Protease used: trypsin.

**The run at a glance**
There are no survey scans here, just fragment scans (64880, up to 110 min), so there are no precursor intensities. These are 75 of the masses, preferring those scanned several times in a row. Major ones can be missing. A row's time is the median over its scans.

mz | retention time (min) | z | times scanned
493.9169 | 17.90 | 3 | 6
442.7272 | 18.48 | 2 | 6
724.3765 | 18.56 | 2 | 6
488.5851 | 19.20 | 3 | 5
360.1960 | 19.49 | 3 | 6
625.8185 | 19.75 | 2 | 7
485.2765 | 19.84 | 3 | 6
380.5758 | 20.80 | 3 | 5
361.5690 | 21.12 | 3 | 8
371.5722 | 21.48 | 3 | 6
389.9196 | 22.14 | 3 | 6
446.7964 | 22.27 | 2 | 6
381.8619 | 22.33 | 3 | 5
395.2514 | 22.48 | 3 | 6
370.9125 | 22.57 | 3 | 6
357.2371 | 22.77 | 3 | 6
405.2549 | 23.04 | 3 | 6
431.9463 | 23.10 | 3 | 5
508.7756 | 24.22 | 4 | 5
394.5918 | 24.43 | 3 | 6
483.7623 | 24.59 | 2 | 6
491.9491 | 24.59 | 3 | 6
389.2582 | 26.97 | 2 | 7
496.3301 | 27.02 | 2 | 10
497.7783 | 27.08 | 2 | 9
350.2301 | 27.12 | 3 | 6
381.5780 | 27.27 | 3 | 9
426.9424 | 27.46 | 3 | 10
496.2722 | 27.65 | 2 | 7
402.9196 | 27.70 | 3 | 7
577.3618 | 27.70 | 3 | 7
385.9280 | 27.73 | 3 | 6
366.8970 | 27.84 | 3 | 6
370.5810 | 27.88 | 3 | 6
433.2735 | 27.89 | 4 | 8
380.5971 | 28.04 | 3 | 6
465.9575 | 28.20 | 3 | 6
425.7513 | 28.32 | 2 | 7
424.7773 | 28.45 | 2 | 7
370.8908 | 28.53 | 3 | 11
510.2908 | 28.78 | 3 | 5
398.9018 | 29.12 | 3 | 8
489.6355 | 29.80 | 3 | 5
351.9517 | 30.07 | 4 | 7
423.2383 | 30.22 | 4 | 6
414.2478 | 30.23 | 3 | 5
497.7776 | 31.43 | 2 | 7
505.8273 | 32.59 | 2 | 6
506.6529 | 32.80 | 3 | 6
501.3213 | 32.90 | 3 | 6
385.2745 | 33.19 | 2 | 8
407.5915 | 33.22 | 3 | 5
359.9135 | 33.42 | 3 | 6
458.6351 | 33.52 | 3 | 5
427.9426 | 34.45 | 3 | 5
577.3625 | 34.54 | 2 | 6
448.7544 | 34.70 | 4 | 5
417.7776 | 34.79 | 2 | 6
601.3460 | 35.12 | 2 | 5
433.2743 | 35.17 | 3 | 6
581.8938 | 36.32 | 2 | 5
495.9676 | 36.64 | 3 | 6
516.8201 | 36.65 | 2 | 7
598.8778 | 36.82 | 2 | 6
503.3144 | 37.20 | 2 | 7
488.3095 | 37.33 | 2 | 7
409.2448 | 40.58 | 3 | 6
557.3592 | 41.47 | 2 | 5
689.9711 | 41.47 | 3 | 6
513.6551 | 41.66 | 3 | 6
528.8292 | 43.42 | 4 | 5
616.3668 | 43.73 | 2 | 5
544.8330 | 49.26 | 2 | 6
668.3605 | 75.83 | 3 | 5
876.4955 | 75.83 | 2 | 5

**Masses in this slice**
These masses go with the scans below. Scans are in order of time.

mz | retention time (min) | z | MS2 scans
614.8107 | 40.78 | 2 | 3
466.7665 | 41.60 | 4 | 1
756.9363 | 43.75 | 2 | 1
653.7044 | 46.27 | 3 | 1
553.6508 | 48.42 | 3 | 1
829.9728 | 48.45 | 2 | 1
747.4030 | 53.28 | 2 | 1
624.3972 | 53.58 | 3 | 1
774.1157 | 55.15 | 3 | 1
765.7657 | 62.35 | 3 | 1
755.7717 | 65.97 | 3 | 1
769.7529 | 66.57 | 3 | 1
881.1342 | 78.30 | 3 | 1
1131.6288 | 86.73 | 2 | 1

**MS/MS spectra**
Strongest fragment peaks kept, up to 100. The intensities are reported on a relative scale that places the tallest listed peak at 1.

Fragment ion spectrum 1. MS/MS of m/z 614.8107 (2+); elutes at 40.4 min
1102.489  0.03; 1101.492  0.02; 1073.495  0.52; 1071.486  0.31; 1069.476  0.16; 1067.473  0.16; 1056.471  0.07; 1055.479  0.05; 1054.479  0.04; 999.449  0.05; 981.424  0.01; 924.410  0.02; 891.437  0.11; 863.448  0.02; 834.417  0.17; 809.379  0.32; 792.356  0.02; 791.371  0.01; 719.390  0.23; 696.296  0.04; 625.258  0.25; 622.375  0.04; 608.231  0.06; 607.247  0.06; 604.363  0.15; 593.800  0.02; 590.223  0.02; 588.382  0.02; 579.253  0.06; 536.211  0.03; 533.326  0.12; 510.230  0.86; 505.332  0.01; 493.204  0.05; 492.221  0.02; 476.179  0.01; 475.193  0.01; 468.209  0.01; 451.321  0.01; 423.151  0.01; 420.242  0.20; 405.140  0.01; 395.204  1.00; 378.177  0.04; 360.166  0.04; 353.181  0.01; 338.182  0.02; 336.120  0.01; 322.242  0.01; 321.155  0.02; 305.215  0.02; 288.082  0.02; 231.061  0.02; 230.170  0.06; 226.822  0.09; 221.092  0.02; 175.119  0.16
Assignment: [TMTpro]-DLAN[Deamidated]DGYR [0.99]
Interpreted peaks: 175.119: y1, 338.182: y2, 395.204: y3, 510.230: y4, 625.258: y5, 696.296: y6, 809.379: y7, 420.242: b1, 533.326: b2, 604.363: b3, 719.390: b4, 834.417: b5, 891.437: b6, 321.155: y2-NH3, 378.177: y3-NH3, 492.221: y4-H2O, 493.204: y4-NH3, 607.247: y5-H2O, 608.231: y5-NH3, 791.371: y7-H2O, 792.356: y7-NH3, 505.332: a2, 863.448: a6, 221.092: internal-GY, 231.061: internal-N[Deamidated]D, 288.082: internal-N[Deamidated]DG, 336.120: internal-DGY, 305.215: whole tag

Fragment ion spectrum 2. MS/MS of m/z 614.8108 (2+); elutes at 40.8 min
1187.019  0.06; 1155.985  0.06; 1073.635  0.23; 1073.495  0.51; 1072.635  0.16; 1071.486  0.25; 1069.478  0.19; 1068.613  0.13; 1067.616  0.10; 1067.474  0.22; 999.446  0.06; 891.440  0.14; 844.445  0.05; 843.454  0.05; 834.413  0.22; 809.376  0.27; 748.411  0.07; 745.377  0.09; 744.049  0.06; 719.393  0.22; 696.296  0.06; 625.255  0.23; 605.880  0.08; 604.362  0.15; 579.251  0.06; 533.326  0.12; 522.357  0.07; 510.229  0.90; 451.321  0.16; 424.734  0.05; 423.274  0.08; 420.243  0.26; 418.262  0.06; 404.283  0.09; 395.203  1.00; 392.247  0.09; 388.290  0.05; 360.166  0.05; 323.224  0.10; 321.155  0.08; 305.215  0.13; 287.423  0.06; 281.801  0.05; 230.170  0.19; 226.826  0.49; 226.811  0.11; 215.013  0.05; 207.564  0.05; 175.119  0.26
Same precursor as scan 1 and at about the same time. Recurring here: that scan's b5, b6, y1, y3, y4, y5, y6 and y7.
Assignment: [TMTpro]-DLAN[Deamidated]DGYR [0.99]
Interpreted peaks: 175.119: y1, 395.203: y3, 510.229: y4, 625.255: y5, 696.296: y6, 809.376: y7, 420.243: b1, 533.326: b2, 604.362: b3, 719.393: b4, 834.413: b5, 891.440: b6, 321.155: y2-NH3, 392.247: a1, 305.215: whole tag

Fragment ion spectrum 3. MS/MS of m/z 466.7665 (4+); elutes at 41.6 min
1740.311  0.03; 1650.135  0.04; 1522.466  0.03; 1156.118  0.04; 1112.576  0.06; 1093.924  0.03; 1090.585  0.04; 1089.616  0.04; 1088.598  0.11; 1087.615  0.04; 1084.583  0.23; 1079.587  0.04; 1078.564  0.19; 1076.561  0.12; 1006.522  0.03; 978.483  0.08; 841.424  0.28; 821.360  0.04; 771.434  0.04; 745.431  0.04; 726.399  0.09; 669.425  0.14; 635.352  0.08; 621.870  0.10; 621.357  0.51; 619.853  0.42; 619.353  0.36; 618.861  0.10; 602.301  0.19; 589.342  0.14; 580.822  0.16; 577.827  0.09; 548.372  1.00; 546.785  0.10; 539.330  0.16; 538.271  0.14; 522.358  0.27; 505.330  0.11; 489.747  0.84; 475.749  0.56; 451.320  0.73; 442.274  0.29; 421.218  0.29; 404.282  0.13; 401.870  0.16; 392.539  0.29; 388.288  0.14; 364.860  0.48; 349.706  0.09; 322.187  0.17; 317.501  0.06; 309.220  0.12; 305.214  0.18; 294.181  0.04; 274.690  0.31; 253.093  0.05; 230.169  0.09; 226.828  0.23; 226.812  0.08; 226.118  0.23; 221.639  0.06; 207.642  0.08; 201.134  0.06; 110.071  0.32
Assignment: [TMTpro]-HFHDHPQLPK[TMTpro] [0.99]
Interpreted peaks: 451.320: y1, 548.372: y2, 274.690: y2²⁺, 442.274: b1, 221.639: b1²⁺, 589.342: b2, 726.399: b3, 841.424: b4, 421.218: b4²⁺, 978.483: b5, 489.747: b5²⁺, 538.271: b6²⁺, 602.301: b7²⁺, 401.870: b7³⁺, 226.118: internal-PQ, 253.093: internal-HD, 110.071: imm(H), 305.214: whole tag

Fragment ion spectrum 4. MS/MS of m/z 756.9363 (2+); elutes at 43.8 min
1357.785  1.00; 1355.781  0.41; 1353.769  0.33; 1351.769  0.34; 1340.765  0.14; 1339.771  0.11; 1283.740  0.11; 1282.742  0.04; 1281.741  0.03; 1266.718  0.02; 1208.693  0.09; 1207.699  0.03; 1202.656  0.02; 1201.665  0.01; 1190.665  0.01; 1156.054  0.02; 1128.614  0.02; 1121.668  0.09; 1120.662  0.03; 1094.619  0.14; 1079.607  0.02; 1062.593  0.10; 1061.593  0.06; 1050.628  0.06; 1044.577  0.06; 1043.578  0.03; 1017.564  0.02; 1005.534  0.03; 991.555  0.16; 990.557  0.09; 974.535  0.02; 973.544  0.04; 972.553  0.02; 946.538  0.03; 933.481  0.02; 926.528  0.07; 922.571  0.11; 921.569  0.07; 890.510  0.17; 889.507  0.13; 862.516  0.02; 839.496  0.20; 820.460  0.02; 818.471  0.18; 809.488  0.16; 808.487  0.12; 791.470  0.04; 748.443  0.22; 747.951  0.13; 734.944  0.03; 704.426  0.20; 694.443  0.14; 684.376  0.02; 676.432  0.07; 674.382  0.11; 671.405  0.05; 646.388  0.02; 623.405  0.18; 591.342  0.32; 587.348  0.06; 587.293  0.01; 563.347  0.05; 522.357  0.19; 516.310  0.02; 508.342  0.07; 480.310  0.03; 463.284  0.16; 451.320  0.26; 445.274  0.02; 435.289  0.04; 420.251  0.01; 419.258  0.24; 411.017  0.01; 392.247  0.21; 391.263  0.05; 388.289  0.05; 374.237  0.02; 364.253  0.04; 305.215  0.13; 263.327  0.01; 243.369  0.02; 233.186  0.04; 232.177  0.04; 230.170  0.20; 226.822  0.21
Assignment: [TMTpro]-NPASPAYGK[TMTpro] [0.99]
Interpreted peaks: 451.320: y1, 508.342: y2, 671.405: y3, 839.496: y5, 420.251: y5²⁺, 926.528: y6, 1094.619: y8, 419.258: b1, 516.310: b2, 587.348: b3, 674.382: b4, 1005.534: b7, 391.263: a1, 646.388: a4, 305.215: whole tag
Probably co-isolated: [TMTpro]-SAQLNATAK[TMTpro]/2 at m/z 756.46, with 463.284: b2, 522.357: y2, 591.342: b3, 623.405: y3, 694.443: y4, 704.426: b4, 808.487: y5, 818.471: b5, 889.507: b6, 921.569: y6, 990.557: b7, 1061.593: b8, 1120.662: y8

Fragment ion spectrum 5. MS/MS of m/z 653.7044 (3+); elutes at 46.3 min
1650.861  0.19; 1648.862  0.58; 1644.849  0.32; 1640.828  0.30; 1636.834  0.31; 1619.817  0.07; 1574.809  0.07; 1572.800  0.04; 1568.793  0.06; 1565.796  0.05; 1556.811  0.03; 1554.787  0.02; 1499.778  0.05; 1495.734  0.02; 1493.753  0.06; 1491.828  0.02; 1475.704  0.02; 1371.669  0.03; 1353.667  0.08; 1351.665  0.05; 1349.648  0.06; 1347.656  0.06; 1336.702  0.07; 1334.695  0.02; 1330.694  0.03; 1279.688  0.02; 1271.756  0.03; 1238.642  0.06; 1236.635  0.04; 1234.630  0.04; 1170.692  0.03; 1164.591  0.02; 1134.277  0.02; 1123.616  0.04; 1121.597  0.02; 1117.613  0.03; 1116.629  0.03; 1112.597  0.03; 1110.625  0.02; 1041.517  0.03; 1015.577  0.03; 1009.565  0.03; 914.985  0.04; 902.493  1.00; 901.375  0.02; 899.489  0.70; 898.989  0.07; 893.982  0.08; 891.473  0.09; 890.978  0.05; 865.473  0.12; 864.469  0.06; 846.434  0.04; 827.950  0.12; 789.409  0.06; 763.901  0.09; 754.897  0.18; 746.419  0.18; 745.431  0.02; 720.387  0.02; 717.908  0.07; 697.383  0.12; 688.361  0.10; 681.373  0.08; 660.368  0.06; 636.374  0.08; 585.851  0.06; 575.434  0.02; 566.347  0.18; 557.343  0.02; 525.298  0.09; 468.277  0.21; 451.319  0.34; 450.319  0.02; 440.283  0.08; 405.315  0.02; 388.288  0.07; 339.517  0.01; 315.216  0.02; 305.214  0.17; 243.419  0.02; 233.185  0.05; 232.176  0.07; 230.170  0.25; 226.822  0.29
Assignment: [TMTpro]-YGYTGK[TMTpro]DDK[TMTpro] [0.99]
Interpreted peaks: 451.319: y1, 566.347: y2, 681.373: y3, 557.343: y4²⁺, 1170.692: y5, 585.851: y5²⁺, 636.374: y6²⁺, 717.908: y7²⁺, 1491.828: y8, 746.419: y8²⁺, 468.277: b1, 525.298: b2, 688.361: b3, 789.409: b4, 846.434: b5, 697.383: b7²⁺, 754.897: b8²⁺, 440.283: a1, 660.368: a3, 720.387: internal-GK[TMTpro]DD, 305.214: whole tag

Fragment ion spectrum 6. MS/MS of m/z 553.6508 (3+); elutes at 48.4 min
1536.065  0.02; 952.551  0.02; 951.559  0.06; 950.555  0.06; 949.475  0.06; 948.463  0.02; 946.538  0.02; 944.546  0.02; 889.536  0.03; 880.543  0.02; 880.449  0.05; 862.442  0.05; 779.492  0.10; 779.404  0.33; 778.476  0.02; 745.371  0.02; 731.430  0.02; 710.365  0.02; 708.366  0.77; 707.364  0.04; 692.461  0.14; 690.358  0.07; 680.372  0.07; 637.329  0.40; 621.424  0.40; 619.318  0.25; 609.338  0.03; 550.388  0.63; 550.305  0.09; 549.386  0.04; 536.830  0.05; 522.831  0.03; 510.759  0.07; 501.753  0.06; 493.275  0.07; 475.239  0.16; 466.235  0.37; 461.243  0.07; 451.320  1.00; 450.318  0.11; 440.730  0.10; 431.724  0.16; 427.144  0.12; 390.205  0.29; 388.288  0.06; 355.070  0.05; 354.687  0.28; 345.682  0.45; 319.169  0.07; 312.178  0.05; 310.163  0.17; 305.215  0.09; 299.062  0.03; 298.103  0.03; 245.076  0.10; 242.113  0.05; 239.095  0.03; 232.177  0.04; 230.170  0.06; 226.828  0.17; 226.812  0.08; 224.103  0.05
Assignment: [TMTpro]-GMGSAATSAAVK[TMTpro] [0.99]
Interpreted peaks: 451.320: y1, 550.388: y2, 621.424: y3, 692.461: y4, 779.492: y5, 880.543: y6, 493.275: b2, 637.329: b4, 708.366: b5, 779.404: b6, 880.449: b7, 619.318: b4-H2O, 690.358: b5-H2O, 862.442: b7-H2O, 949.475: b8-H2O, 609.338: a4, 680.372: a5, 305.215: whole tag

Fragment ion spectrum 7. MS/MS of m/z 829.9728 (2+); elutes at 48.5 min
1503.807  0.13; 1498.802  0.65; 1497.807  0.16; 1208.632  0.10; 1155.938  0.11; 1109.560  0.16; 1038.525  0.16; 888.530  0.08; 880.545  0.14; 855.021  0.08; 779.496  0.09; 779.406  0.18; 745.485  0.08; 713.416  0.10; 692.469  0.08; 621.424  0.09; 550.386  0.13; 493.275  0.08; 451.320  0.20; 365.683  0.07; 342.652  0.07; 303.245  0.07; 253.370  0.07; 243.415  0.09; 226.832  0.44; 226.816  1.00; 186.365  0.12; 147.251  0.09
The same neutral mass as scan 6, at another charge and at about the same time. Recurring here: scan 6's b2, b6, y1, y2, y3, y4, y5 and y6.
Assignment: [TMTpro]-GMGSAATSAAVK[TMTpro] [0.99]
Interpreted peaks: 451.320: y1, 550.386: y2, 621.424: y3, 692.469: y4, 779.496: y5, 880.545: y6, 493.275: b2, 779.406: b6, 1038.525: b9, 1109.560: b10, 1208.632: b11

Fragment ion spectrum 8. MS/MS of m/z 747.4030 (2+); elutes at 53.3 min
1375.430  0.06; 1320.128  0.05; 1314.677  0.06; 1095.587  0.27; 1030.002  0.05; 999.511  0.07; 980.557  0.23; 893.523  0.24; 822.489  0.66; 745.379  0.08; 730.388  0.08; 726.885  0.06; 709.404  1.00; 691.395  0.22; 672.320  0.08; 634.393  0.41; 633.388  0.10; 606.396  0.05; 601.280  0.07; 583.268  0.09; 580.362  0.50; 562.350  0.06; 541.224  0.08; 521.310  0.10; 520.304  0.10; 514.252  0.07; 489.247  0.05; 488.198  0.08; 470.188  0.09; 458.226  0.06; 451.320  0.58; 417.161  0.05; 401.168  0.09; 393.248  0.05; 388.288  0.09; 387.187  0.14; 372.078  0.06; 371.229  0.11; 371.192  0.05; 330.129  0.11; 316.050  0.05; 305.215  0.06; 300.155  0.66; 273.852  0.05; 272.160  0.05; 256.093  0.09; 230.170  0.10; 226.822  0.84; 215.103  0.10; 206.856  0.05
Assignment: LADVDSAIEEK[TMTpro] [0.99]
Interpreted peaks: 451.320: y1, 580.362: y2, 709.404: y3, 822.489: y4, 893.523: y5, 980.557: y6, 1095.587: y7, 300.155: b3, 514.252: b5, 601.280: b6, 672.320: b7, 562.350: y2-H2O, 691.395: y3-H2O, 583.268: b6-H2O, 272.160: a3, 215.103: internal-DV, 330.129: internal-DVD, 387.187: internal-DSAI, 401.168: internal-ADVD, 417.161: internal-DVDS, 305.215: whole tag

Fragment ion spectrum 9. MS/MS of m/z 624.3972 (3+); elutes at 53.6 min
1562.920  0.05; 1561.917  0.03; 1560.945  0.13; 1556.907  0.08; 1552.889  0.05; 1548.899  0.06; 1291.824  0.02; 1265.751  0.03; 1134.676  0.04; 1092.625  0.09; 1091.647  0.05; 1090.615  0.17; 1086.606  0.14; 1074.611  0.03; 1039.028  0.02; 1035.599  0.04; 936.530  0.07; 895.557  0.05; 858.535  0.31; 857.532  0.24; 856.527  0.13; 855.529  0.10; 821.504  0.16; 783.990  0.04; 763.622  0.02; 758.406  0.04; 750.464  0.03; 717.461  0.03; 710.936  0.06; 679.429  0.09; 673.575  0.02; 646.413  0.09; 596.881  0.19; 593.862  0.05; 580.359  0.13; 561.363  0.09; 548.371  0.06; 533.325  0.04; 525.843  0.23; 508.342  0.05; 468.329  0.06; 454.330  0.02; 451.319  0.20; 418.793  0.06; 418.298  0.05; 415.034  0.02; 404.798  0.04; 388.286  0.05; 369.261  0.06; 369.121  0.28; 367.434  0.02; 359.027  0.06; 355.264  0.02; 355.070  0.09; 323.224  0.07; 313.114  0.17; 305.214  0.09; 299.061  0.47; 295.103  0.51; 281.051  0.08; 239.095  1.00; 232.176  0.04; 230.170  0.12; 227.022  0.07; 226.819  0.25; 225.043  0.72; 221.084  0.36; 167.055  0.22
Assignment: [TMTpro]-K[TMTpro]VVDAAVEK[TMTpro] [0.99]
Interpreted peaks: 451.319: y1, 580.359: y2, 679.429: y3, 750.464: y4, 821.504: y5, 936.530: y6, 1035.599: y7, 1134.676: y8, 369.261: b1²⁺, 418.793: b2²⁺, 468.329: b3²⁺, 525.843: b4²⁺, 561.363: b5²⁺, 596.881: b6²⁺, 1291.824: b7, 646.413: b7²⁺, 710.936: b8²⁺, 305.214: whole tag

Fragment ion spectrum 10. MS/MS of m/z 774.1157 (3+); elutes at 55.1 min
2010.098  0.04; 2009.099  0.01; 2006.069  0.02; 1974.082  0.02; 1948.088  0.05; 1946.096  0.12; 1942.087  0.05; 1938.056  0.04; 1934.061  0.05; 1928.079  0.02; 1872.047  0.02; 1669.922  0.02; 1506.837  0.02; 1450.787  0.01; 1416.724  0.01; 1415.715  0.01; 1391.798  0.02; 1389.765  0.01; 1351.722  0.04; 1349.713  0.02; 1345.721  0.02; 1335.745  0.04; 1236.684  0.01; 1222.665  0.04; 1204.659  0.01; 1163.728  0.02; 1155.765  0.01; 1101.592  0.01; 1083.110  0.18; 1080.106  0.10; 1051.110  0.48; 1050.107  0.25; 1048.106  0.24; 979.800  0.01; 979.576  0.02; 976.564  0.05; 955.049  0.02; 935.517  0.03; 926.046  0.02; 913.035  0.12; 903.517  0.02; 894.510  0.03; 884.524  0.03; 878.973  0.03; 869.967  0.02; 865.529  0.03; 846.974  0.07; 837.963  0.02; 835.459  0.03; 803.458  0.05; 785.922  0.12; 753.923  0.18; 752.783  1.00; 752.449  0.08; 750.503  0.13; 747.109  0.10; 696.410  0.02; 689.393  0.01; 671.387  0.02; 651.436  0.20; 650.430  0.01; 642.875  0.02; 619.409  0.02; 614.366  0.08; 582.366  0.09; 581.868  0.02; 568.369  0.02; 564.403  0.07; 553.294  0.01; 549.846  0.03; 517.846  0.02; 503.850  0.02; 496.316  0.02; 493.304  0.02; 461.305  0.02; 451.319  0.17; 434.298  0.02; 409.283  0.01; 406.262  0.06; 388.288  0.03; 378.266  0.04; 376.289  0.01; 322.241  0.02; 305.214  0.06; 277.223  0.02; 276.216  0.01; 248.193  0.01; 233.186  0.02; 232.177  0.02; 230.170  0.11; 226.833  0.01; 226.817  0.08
Assignment: [TMTpro]-TM[Oxidation]K[TMTpro]LEGGNDVSLK[TMTpro] [0.99]
Interpreted peaks: 451.319: y1, 564.403: y2, 651.436: y3, 750.503: y4, 865.529: y5, 979.576: y6, 1222.665: y9, 1335.745: y10, 884.524: y11²⁺, 406.262: b1, 553.294: b2, 493.304: b3²⁺, 549.846: b4²⁺, 614.366: b5²⁺, 642.875: b6²⁺, 671.387: b7²⁺, 785.922: b9²⁺, 835.459: b10²⁺, 878.973: b11²⁺, 935.517: b12²⁺, 434.298: y1-NH3, 1204.659: y9-H2O, 1163.728: b5-CH4SO, 1506.837: b9-CH4SO, 869.967: b11-H2O²⁺, 378.266: a1, 752.783: precursor-CH4SO³⁺, 305.214: whole tag

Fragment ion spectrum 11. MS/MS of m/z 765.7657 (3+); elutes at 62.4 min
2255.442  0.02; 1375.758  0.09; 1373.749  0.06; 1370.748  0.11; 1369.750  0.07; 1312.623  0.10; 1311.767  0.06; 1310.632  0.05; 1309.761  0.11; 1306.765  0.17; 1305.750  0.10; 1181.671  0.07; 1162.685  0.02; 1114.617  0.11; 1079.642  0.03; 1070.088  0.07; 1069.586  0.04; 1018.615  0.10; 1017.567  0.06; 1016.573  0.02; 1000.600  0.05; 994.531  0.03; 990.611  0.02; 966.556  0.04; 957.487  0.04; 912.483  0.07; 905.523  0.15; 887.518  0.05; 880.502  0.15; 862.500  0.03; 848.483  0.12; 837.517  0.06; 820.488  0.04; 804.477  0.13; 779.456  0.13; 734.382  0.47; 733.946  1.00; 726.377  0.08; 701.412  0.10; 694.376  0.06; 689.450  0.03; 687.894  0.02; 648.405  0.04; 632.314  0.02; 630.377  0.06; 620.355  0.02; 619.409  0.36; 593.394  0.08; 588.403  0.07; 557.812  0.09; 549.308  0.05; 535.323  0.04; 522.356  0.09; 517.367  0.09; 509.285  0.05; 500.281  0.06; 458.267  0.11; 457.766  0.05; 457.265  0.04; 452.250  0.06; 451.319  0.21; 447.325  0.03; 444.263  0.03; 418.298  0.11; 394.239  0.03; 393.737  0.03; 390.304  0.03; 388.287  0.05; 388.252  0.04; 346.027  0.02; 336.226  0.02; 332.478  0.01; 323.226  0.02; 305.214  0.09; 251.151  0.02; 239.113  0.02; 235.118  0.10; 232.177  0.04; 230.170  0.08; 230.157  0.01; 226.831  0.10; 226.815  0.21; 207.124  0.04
Assignment: [TMTpro]-LVATDTIYPHTGQ[Deamidated]AAK[TMTpro] [0.98]
Interpreted peaks: 451.319: y1, 522.356: y2, 593.394: y3, 779.456: y5, 880.502: y6, 1017.567: y7, 509.285: y7²⁺, 1114.617: y8, 557.812: y8²⁺, 418.298: b1, 517.367: b2, 588.403: b3, 689.450: b4, 804.477: b5, 905.523: b6, 1018.615: b7, 1181.671: b8, 862.500: y6-H2O, 500.281: y7-H2O²⁺, 887.518: b6-H2O, 1000.600: b7-H2O, 390.304: a1, 990.611: a7, 305.214: whole tag

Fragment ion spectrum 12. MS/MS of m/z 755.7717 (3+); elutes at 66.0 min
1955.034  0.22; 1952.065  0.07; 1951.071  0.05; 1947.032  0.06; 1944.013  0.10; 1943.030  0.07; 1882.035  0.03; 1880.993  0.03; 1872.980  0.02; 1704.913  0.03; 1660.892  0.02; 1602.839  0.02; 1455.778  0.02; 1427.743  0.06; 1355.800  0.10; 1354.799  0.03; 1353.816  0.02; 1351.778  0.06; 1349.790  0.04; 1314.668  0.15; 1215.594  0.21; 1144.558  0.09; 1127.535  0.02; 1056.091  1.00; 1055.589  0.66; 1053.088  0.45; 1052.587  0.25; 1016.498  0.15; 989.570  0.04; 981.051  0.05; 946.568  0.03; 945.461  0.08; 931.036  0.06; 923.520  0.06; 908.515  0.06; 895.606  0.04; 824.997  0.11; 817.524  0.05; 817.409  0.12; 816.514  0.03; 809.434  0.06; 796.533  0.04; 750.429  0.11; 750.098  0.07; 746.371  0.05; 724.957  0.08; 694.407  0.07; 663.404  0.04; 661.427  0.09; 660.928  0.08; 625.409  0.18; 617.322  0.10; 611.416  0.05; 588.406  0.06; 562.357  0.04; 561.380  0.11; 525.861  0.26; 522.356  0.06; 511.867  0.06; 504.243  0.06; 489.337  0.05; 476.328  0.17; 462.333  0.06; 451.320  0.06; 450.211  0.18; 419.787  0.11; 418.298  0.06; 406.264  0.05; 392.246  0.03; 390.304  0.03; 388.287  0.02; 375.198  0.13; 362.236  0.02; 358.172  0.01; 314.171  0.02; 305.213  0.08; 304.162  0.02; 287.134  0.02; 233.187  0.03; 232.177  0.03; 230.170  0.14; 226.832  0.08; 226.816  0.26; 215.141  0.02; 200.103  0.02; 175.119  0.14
Assignment: [TMTpro]-TK[TMTpro]IVAQAQAEIEAER [0.99]
Interpreted peaks: 175.119: y1, 304.162: y2, 375.198: y3, 504.243: y4, 617.322: y5, 746.371: y6, 817.409: y7, 945.461: y8, 1016.498: y9, 1144.558: y10, 1215.594: y11, 1314.668: y12, 1427.743: y13, 406.264: b1, 419.787: b2²⁺, 476.328: b3²⁺, 525.861: b4²⁺, 561.380: b5²⁺, 625.409: b6²⁺, 660.928: b7²⁺, 724.957: b8²⁺, 824.997: b10²⁺, 287.134: y2-NH3, 358.172: y3-NH3, 1127.535: y10-NH3, 750.098: precursor-NH3³⁺, 314.171: internal-AEI, 305.213: whole tag, 661.427: b7²⁺ isotope, 750.429: precursor-NH3³⁺ isotope

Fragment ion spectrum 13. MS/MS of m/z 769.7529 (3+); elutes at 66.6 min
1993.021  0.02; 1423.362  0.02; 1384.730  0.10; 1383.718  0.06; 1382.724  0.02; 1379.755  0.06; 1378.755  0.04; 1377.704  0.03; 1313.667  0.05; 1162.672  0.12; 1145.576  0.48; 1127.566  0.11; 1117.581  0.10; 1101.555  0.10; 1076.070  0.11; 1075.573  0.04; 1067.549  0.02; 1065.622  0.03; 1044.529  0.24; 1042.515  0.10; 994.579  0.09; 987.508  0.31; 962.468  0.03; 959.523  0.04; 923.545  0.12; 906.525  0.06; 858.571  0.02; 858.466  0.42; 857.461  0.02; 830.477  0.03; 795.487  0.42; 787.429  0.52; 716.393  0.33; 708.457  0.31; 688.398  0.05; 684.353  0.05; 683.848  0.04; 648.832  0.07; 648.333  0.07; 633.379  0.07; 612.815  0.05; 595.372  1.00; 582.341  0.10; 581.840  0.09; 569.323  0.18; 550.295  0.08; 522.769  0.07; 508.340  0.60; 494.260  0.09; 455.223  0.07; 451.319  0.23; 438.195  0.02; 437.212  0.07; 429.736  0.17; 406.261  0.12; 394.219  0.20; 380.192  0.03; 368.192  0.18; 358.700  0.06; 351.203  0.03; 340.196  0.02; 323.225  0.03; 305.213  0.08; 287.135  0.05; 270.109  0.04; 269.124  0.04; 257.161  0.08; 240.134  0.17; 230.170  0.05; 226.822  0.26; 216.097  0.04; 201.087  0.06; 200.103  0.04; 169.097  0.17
Assignment: [TMTpro]-TYFAAEGTPAAQSLSGK[TMTpro] [0.99]
Interpreted peaks: 451.319: y1, 508.340: y2, 595.372: y3, 708.457: y4, 795.487: y5, 923.545: y6, 994.579: y7, 1065.622: y8, 1162.672: y9, 581.840: y9²⁺, 406.261: b1, 569.323: b2, 716.393: b3, 787.429: b4, 858.466: b5, 987.508: b6, 1044.529: b7, 1145.576: b8, 1313.667: b10, 906.525: y6-NH3, 1127.566: b8-H2O, 688.398: a3, 830.477: a5, 1117.581: a8, 169.097: internal-PA, 200.103: internal-AQ, 201.087: internal-AE, 216.097: internal-QS, 240.134: internal-PAA, 269.124: internal-AQS-H2O, 287.135: internal-AQS, 368.192: internal-PAAQ, 455.223: internal-PAAQS, 305.213: whole tag, 582.341: y9²⁺ isotope

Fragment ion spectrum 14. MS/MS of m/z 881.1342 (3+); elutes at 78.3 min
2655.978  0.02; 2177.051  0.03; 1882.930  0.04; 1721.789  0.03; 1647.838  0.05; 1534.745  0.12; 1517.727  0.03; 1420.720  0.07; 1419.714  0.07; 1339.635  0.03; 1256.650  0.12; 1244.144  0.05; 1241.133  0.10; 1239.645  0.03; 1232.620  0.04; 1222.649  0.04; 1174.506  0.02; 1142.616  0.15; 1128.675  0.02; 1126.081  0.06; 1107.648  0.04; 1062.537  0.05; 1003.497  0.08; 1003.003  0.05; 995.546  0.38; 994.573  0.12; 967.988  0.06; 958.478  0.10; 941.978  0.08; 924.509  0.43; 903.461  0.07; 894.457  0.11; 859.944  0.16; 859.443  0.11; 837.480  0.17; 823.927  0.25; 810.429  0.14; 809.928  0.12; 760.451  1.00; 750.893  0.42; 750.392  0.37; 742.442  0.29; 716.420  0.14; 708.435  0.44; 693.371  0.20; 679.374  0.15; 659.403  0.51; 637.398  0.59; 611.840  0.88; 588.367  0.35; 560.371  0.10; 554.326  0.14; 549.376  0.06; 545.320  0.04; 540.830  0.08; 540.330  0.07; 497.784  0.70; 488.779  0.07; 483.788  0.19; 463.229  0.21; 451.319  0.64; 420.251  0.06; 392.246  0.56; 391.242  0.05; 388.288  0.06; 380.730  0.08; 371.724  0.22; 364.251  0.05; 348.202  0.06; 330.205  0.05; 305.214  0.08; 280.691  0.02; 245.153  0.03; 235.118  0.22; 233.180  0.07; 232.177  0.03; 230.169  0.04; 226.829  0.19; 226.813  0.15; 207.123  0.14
Assignment: [TMTpro]-SPVATPHLDYNFASEAWK[TMTpro] [0.99]
Interpreted peaks: 451.319: y1, 637.398: y2, 708.435: y3, 837.480: y4, 924.509: y5, 995.546: y6, 1142.616: y7, 1256.650: y8, 1419.714: y9, 1534.745: y10, 1647.838: y11, 392.246: b1, 588.367: b3, 659.403: b4, 760.451: b5, 497.784: b7²⁺, 1107.648: b8, 554.326: b8²⁺, 611.840: b9²⁺, 693.371: b10²⁺, 750.392: b11²⁺, 823.927: b12²⁺, 859.443: b13²⁺, 1003.003: b16²⁺, 1517.727: y10-NH3, 742.442: b5-H2O, 488.779: b7-H2O²⁺, 545.320: b8-H2O²⁺, 958.478: b15-H2O²⁺, 364.251: a1, 560.371: a3, 207.123: internal-PH-CO, 235.118: internal-PH, 348.202: internal-PHL, 463.229: internal-PHLD, 305.214: whole tag, 750.893: b11²⁺ isotope, 859.944: b13²⁺ isotope, 1003.497: b16²⁺ isotope, 1420.720: y9 isotope

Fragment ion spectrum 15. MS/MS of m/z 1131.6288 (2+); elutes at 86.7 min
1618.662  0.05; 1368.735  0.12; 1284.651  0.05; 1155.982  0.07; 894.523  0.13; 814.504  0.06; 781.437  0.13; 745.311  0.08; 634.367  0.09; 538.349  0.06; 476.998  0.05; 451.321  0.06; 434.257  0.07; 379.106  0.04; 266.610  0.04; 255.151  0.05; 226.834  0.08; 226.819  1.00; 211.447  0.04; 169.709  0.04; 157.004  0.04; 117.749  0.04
Assignment: [TMTpro]-ESLFLPEVNDLYSK[TMTpro] [0.99]
Interpreted peaks: 451.321: y1, 538.349: y2, 814.504: y4, 1368.735: y9, 434.257: b1, 634.367: b3, 781.437: b4, 894.523: b5

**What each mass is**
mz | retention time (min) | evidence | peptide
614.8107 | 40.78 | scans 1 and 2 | [TMTpro]-DLAN[Deamidated]DGYR
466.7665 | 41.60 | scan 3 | [TMTpro]-HFHDHPQLPK[TMTpro]
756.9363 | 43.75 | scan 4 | [TMTpro]-NPASPAYGK[TMTpro]
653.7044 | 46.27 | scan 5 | [TMTpro]-YGYTGK[TMTpro]DDK[TMTpro]
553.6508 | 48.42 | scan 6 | [TMTpro]-GMGSAATSAAVK[TMTpro]
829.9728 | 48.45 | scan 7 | [TMTpro]-GMGSAATSAAVK[TMTpro]
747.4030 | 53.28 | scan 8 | LADVDSAIEEK[TMTpro]
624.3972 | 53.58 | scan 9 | [TMTpro]-K[TMTpro]VVDAAVEK[TMTpro]
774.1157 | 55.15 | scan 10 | [TMTpro]-TM[Oxidation]K[TMTpro]LEGGNDVSLK[TMTpro]
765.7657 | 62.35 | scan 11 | [TMTpro]-LVATDTIYPHTGQ[Deamidated]AAK[TMTpro]
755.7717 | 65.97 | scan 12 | [TMTpro]-TK[TMTpro]IVAQAQAEIEAER
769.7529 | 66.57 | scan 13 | [TMTpro]-TYFAAEGTPAAQSLSGK[TMTpro]
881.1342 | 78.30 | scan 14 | [TMTpro]-SPVATPHLDYNFASEAWK[TMTpro]
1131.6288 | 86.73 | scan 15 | [TMTpro]-ESLFLPEVNDLYSK[TMTpro]